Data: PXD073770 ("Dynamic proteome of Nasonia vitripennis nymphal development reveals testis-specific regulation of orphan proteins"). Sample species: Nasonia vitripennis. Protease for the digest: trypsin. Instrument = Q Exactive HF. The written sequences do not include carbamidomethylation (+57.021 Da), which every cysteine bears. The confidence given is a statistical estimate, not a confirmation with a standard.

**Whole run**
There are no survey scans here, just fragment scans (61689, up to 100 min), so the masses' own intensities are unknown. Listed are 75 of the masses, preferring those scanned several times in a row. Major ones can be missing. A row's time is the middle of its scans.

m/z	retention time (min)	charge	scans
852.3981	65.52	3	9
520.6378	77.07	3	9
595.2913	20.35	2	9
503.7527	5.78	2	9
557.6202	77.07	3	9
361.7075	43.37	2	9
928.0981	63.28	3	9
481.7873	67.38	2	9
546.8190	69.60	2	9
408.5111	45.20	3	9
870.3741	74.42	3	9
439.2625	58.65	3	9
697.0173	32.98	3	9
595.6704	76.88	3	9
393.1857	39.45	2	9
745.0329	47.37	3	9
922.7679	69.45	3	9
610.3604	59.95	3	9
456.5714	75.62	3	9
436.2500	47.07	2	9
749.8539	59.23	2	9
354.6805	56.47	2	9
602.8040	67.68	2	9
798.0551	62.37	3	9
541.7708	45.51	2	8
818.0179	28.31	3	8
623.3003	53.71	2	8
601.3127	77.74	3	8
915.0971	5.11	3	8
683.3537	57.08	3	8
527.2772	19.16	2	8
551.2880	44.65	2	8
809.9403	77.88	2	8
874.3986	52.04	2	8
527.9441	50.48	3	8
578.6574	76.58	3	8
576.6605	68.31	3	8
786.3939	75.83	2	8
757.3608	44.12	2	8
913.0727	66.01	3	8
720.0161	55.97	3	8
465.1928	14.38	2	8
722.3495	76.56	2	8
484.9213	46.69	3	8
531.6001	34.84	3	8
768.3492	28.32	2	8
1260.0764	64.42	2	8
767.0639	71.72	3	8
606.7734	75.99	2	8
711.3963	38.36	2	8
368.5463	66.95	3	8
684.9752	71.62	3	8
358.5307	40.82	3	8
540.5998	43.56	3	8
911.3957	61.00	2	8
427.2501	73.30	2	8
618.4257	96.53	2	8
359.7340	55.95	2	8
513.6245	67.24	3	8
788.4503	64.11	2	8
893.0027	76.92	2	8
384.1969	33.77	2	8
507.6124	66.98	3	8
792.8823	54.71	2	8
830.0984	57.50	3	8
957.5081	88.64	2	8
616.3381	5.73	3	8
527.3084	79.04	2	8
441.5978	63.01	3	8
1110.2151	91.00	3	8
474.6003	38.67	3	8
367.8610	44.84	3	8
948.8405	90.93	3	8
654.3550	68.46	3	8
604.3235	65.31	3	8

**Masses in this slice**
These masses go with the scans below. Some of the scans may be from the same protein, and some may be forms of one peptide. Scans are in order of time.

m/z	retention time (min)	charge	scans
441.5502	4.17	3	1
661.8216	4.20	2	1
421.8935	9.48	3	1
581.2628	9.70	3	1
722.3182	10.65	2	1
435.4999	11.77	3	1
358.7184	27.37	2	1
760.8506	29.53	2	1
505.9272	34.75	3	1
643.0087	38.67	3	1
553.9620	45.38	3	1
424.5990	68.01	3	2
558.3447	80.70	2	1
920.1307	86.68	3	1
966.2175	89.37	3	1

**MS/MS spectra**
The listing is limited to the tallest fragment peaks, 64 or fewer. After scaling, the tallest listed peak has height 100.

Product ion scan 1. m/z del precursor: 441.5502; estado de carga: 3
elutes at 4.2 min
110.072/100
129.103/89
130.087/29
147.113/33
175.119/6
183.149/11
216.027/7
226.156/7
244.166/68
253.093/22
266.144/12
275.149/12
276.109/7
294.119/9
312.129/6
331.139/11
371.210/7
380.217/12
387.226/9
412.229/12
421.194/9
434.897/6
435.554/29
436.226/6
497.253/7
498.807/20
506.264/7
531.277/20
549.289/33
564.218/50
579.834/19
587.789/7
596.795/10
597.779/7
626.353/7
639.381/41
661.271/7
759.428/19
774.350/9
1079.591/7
Call: SSHHDPIHAGHK - 99%
Labelled peaks: 147.113 = y1 | 412.229 = y4 | 549.289 = y5 | 275.149 = y5^2+ | 759.428 = y7 | 380.217 = y7^2+ | 506.264 = y9^2+ | 312.129 = b3 | 564.218 = b5 | 661.271 = b6 | 331.139 = b6^2+ | 774.350 = b7 | 129.103 = y1-18 | 130.087 = y1-17 | 497.253 = y9-18^2+ | 294.119 = b3-18 | 253.093 = int HD | 110.072 = immonium H

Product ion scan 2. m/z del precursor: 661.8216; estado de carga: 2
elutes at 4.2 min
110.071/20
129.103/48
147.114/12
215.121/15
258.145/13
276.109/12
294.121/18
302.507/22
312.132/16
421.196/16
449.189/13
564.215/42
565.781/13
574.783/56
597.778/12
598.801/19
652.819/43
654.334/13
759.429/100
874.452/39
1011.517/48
The same neutral mass as scan 1, at another charge and at about the same time. The peaks in common include that scan's b3, b5, y1 and y7.
Call: SSHHDPIHAGHK - 90%
Labelled peaks: 147.114 = y1 | 759.429 = y7 | 874.452 = y8 | 1011.517 = y9 | 574.783 = y10^2+ | 312.132 = b3 | 449.189 = b4 | 564.215 = b5 | 129.103 = y1-18 | 565.781 = y10-18^2+ | 294.121 = b3-18 | 421.196 = a4 | 652.819 = precursor-18^2+ | 110.071 = immonium H

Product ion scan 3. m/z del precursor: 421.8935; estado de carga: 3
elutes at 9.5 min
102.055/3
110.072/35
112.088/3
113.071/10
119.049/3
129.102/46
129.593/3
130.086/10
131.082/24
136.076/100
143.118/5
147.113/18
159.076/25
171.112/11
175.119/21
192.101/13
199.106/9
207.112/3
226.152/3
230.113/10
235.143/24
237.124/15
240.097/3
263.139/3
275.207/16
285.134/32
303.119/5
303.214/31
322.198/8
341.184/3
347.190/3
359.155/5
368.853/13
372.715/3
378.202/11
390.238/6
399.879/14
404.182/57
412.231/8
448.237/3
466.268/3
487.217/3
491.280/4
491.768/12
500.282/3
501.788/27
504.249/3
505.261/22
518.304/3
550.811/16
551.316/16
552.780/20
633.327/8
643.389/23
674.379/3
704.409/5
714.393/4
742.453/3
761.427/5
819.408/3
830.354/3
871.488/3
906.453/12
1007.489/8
Call: YTQEVPKDKR - 99%
Labelled peaks: 175.119 = y1 | 303.214 = y2 | 643.389 = y5 | 322.198 = y5^2+ | 742.453 = y6 | 500.282 = y8^2+ | 550.811 = y9^2+ | 491.280 = y8-18^2+ | 491.768 = y8-17^2+ | 237.124 = a2 | 341.184 = int PKD | 359.155 = int TQE | 102.055 = immonium E | 112.088 = immonium R-17 | 136.076 = immonium Y | 551.316 = y9^2+ M+1

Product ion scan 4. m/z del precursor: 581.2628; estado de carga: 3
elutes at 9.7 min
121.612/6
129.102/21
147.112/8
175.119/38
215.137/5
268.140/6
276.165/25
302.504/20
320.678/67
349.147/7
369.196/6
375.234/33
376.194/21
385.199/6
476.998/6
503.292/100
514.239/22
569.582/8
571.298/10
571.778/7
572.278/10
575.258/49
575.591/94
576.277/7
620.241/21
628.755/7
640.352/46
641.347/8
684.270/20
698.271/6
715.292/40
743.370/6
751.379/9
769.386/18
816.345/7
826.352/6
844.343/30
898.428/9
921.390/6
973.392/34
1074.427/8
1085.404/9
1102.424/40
Call: QREGEDEEEHQVTR - 99%
Labelled peaks: 175.119 = y1 | 276.165 = y2 | 375.234 = y3 | 503.292 = y4 | 640.352 = y5 | 320.678 = y5^2+ | 769.386 = y6 | 385.199 = y6^2+ | 898.428 = y7 | 514.239 = y8^2+ | 715.292 = b6 | 844.343 = b7 | 973.392 = b8 | 1102.424 = b9 | 620.241 = b10^2+ | 684.270 = b11^2+ | 751.379 = y6-18 | 376.194 = y6-18^2+ | 268.140 = b2-17 | 698.271 = b6-17 | 349.147 = b6-18^2+ | 1085.404 = b9-17 | 816.345 = a7 | 1074.427 = a9 | 575.258 = precursor-18^3+ | 575.591 = precursor-17^3+

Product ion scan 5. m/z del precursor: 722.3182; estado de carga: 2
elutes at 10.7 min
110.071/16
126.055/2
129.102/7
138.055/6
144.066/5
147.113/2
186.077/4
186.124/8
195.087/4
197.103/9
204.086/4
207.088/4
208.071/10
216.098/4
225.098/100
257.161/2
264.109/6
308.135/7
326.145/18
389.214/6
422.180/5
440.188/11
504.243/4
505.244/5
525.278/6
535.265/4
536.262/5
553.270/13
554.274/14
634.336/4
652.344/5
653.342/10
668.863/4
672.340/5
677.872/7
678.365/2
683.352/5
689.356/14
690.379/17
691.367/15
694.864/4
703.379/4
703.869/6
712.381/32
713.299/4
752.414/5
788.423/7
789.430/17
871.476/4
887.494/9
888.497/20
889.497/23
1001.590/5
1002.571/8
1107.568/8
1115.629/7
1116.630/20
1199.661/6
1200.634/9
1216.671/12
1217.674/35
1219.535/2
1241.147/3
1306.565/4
Call: HSQSQSVPECER - 90%
Labelled peaks: 1219.535 = y10 | 1306.565 = y11 | 225.098 = b2 | 440.188 = b4 | 207.088 = b2-18 | 422.180 = b4-18 | 197.103 = a2 | 713.299 = precursor-18^2+ | 110.071 = immonium H

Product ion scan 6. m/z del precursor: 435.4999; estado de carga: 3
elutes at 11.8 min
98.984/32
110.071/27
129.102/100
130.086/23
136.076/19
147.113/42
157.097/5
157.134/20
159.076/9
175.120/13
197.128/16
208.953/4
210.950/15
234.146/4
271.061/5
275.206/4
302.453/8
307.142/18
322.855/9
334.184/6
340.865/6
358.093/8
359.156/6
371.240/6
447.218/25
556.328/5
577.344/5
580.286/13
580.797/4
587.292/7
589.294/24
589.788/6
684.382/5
Call: not identified

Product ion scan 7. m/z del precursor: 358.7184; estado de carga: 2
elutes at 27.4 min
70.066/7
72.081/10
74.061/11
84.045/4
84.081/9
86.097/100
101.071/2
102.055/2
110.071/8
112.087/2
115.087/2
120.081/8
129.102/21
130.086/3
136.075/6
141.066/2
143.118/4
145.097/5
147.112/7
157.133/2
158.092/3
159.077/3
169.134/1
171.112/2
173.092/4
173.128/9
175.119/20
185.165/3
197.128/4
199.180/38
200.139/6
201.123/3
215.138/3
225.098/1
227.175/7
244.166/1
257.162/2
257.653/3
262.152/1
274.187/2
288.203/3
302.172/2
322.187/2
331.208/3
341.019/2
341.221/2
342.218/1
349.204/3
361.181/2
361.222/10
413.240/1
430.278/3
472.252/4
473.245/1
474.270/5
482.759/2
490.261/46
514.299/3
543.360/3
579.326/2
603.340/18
Call: unknown

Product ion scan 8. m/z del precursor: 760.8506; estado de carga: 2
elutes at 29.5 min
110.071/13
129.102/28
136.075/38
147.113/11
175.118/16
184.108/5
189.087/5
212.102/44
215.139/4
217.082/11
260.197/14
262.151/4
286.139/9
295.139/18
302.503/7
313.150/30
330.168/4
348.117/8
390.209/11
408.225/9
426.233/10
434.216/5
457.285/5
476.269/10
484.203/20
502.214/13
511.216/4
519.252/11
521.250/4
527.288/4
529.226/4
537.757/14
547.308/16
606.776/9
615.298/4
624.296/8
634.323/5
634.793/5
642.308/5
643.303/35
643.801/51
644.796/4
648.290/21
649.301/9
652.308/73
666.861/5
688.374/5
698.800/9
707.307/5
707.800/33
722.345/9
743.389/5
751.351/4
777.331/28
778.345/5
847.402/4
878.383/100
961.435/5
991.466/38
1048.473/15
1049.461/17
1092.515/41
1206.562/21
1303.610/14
Call: TDPNTLTEEEQSR via the M+1 peak - 90%
Labelled peaks: 175.118 = y1 | 262.151 = y2 | 390.209 = y3 | 519.252 = y4 | 648.290 = y5 | 777.331 = y6 | 878.383 = y7 | 991.466 = y8 | 1092.515 = y9 | 1206.562 = y10 | 1303.610 = y11 | 652.308 = y11^2+ | 217.082 = b2 | 529.226 = b5 | 642.308 = b6 | 537.757 = y9-18^2+ | 643.303 = y11-18^2+ | 643.801 = y11-17^2+ | 511.216 = b5-18 | 624.296 = b6-18 | 189.087 = a2 | 286.139 = a3 | 184.108 = int PN-28 | 212.102 = int PN | 215.139 = int TL | 295.139 = int PNT-18 | 313.150 = int PNT | 426.233 = int PNTL

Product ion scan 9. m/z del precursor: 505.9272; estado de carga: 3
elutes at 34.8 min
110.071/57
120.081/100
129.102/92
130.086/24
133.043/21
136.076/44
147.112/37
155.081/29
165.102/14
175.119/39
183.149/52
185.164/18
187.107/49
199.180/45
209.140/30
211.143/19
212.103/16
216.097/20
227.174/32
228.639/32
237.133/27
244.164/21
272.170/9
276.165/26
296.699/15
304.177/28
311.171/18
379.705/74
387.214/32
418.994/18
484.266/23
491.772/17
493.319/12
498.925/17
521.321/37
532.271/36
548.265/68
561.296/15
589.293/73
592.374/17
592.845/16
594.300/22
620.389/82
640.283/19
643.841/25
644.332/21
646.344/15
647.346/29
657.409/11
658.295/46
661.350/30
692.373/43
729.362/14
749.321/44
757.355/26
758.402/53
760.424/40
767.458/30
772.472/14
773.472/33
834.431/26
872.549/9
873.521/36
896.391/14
Call: GPRPIVFCGPSGSGK - 99%
Labelled peaks: 147.112 = y1 | 532.271 = y6 | 589.293 = y7 | 749.321 = y8 | 896.391 = y9 | 155.081 = b2 | 521.321 = b5 | 620.389 = b6 | 767.458 = b7 | 129.102 = y1-18 | 130.086 = y1-17 | 187.107 = y2-17 | 594.300 = y12-18^2+ | 120.081 = immonium F | 133.043 = immonium C(cam)
Further peaks fit a co-eluting peptide: ATHGFSGVPITENGK/3 at m/z 505.59, with 548.265 = y5 | 658.295 = b7 | 661.350 = y6 | 758.402 = y7

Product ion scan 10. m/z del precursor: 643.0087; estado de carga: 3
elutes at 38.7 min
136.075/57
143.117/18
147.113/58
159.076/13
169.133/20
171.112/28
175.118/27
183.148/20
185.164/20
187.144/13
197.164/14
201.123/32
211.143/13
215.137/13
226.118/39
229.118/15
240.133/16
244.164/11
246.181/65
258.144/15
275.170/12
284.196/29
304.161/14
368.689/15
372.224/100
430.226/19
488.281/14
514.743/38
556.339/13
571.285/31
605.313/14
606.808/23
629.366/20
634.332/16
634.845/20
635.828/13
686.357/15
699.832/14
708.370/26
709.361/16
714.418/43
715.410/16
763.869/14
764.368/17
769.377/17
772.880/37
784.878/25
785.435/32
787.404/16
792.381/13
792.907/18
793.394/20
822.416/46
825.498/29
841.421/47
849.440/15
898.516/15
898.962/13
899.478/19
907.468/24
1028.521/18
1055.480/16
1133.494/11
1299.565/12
Call: IGLVETDKNDRPIDDVK - 90%
Labelled peaks: 147.113 = y1 | 246.181 = y2 | 772.880 = y13^2+ | 822.416 = y14^2+ | 907.468 = y16^2+ | 605.313 = y16^3+ | 171.112 = b2 | 284.196 = b3 | 841.421 = b15^2+ | 763.869 = y13-18^2+ | 764.368 = y13-17^2+ | 898.962 = y16-17^2+ | 143.117 = a2

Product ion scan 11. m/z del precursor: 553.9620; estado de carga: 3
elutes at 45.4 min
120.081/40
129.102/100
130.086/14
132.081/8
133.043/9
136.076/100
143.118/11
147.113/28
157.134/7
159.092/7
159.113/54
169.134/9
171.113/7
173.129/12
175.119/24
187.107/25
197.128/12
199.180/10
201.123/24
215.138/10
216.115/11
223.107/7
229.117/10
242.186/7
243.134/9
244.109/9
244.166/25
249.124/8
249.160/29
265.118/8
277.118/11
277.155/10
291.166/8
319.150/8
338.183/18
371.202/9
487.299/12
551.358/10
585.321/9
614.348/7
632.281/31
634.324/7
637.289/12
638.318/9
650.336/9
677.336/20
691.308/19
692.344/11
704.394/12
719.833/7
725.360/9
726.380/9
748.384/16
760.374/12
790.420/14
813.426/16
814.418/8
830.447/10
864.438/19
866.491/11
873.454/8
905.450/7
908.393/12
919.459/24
Call: DLKDLYVSNQISHK - 99%
Labelled peaks: 147.113 = y1 | 371.202 = y3 | 726.380 = y6 | 813.426 = y7 | 229.117 = b2 | 585.321 = b5 | 748.384 = b6 | 129.102 = y1-18 | 130.086 = y1-17 | 201.123 = a2 | 338.183 = int ISH | 136.076 = immonium Y

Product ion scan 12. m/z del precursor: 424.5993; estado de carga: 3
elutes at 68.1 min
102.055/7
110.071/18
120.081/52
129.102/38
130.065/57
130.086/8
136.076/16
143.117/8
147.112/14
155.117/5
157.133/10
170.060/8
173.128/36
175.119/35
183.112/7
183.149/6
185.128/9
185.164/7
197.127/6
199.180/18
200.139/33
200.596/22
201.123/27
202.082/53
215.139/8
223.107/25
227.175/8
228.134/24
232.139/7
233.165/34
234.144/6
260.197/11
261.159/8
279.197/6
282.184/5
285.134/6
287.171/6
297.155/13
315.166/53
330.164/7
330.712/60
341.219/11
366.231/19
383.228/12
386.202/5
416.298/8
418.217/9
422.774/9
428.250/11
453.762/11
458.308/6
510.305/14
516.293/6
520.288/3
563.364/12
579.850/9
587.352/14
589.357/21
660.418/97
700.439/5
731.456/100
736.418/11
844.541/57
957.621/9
Call: ISNLIAPFLKR - 99%
Labelled peaks: 175.119 = y1 | 416.298 = y3 | 563.364 = y4 | 282.184 = y4^2+ | 660.418 = y5 | 330.712 = y5^2+ | 731.456 = y6 | 366.231 = y6^2+ | 844.541 = y7 | 422.774 = y7^2+ | 957.621 = y8 | 579.850 = y10^2+ | 201.123 = b2 | 315.166 = b3 | 428.250 = b4 | 200.139 = y3-17^2+ | 183.112 = b2-18 | 297.155 = b3-18 | 173.128 = a2 | 287.171 = a3 | 157.133 = int IA-28 | 185.128 = int IA | 199.180 = int LI-28 | 202.082 = int SN | 227.175 = int LI | 228.134 = int NL | 233.165 = int FL-28 | 261.159 = int FL | 341.219 = int NLI | 120.081 = immonium F

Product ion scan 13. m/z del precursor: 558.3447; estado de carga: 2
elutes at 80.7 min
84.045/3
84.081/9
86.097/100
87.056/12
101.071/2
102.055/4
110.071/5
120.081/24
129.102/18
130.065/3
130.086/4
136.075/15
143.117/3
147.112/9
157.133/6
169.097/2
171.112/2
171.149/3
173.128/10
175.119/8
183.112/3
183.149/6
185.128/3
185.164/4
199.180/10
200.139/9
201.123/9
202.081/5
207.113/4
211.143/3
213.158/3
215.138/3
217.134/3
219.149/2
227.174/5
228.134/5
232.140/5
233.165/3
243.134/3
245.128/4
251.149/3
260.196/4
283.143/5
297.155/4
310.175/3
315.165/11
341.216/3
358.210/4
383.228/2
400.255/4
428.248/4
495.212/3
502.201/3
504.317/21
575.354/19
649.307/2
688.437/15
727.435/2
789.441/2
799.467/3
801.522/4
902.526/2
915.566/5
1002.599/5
Relative to scan 12, the neutral mass is about 156.10 Da lighter. The peaks in common include scan 12's b2, b3 and b4. Moved by the same mass: that scan's y3 to 260.196 (y2 here), y5 to 504.317 (y4 here), y6 to 575.354 (y5 here), y7 to 688.437 (y6 here), y8 to 801.522 (y7 here).
Call: ISNLIAPFLK - 99%
Labelled peaks: 147.112 = y1 | 260.196 = y2 | 504.317 = y4 | 575.354 = y5 | 688.437 = y6 | 801.522 = y7 | 915.566 = y8 | 1002.599 = y9 | 201.123 = b2 | 315.165 = b3 | 428.248 = b4 | 129.102 = y1-18 | 130.086 = y1-17 | 183.112 = b2-18 | 297.155 = b3-18 | 173.128 = a2 | 400.255 = a4 | 157.133 = int IA-28 | 169.097 = int AP | 185.128 = int IA | 199.180 = int LI-28 | 200.139 = int NL-28 | 202.081 = int SN | 217.134 = int PF-28 | 227.174 = int LI | 228.134 = int NL | 245.128 = int PF | 341.216 = int NLI | 358.210 = int PFL | 84.081 = immonium K-17 | 86.097 = immonium L/I | 87.056 = immonium N | 120.081 = immonium F

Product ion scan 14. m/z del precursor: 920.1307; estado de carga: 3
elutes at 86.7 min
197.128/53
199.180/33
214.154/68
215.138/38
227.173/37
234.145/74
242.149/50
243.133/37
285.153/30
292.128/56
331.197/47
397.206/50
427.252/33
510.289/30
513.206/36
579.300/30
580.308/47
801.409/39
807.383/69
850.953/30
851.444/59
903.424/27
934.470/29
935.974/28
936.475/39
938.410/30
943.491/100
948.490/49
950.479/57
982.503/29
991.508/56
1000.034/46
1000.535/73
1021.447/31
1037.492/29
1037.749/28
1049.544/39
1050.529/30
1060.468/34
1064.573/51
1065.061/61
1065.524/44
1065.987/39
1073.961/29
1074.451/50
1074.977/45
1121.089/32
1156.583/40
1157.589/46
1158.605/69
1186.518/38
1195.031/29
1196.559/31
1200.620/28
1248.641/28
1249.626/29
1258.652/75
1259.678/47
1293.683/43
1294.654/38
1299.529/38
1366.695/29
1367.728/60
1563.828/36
Call: NPDGVDIKIPGWGDPFVVEYLDPSK via the M+1 peak - 75%; N(+0.98)PDGVDIKIPGWGDPFVVEYLDPSK - 10%
The 1 Da shift has two readings: isotope or deamidation.
Labelled peaks (best match): 234.145 = y2 | 331.197 = y3 | 950.479 = y8 | 1293.683 = y11 | 1156.583 = b21^2+

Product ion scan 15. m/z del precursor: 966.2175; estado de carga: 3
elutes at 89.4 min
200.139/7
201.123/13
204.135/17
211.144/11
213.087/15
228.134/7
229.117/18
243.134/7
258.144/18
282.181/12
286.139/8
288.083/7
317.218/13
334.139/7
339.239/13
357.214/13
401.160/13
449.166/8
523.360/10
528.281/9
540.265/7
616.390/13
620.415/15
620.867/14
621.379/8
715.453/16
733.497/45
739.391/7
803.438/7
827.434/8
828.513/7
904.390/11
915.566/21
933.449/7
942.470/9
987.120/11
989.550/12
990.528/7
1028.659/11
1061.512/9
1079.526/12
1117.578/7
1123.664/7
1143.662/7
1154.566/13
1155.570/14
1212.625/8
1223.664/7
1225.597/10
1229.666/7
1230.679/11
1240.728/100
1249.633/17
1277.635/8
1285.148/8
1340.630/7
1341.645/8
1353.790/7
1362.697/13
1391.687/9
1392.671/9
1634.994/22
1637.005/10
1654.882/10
Call: FGEDSLSSVPIKPIAIPDLSLVLQLSR via the M+2 peak - 90%
Labelled peaks: 616.390 = y5 | 715.453 = y6 | 915.566 = y8 | 1028.659 = y9 | 1143.662 = y10 | 1240.728 = y11 | 620.867 = y11^2+ | 1353.790 = y12 | 1634.994 = y15 | 987.120 = y18^2+ | 1123.664 = y21^2+ | 334.139 = b3 | 449.166 = b4 | 1654.882 = b16 | 990.528 = b19^2+ | 904.390 = b9-18 | 282.181 = int PIA | 339.239 = int PIK | 620.415 = int PIKPIA

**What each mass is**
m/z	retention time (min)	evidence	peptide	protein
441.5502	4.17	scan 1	SSHHDPIHAGHK	Uncharacterized protein (A0A7M7IUW7)
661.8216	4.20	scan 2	SSHHDPIHAGHK	Uncharacterized protein (A0A7M7IUW7)
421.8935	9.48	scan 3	YTQEVPKDKR	Histone RNA hairpin-binding protein RNA-binding domain-containing protein (A0A7M7GCV0)
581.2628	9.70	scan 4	QREGEDEEEHQVTR	Histone RNA hairpin-binding protein RNA-binding domain-containing protein (A0A7M7GCV0)
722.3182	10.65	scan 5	HSQSQSVPECER	Collagen IV NC1 domain-containing protein (A0A7M7GDG4)
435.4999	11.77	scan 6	unknown	-
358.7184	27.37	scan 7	unknown	-
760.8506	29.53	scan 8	TDPNTLTEEEQSR via the M+1 peak	C-1-tetrahydrofolate synthase, cytoplasmic (A0A7M7QCK2)
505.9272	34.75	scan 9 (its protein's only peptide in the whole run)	GPRPIVFCGPSGSGK	Guanylate kinase (A0A7M7HBE0) (rests on one peptide)
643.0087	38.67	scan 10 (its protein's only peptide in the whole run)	IGLVETDKNDRPIDDVK	Peptidyl-prolyl cis-trans isomerase (A0A7M6UVM1) (rests on one peptide)
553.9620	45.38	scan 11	DLKDLYVSNQISHK	J domain-containing protein (A0A7M7QC62)
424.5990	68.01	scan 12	ISNLIAPFLKR	Uncharacterized protein (A0A7M7IUW7)
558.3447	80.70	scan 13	ISNLIAPFLK	Uncharacterized protein (A0A7M7IUW7)
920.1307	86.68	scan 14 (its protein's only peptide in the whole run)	NPDGVDIKIPGWGDPFVVEYLDPSK via the M+1 peak (uncertain)	Group XV phospholipase A2 (A0A7M7G7W5) (rests on one peptide)
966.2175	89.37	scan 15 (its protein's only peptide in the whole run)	FGEDSLSSVPIKPIAIPDLSLVLQLSR via the M+2 peak	Tyrosinase copper-binding domain-containing protein (A0A7M7Q8P5) (rests on one peptide)

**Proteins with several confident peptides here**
- Scans 1, 2, 12 and 13: 3 peptides of Uncharacterized protein (100117581, A0A7M7IUW7). These scans cover residues 134-145 and 150-160 of its 169 residues.
- Scans 3 and 4: 2 peptides of Histone RNA hairpin-binding protein RNA-binding domain-containing protein (100118716, A0A7M7GCV0). These scans cover residues 147-160 and 208-217 of its 265 residues.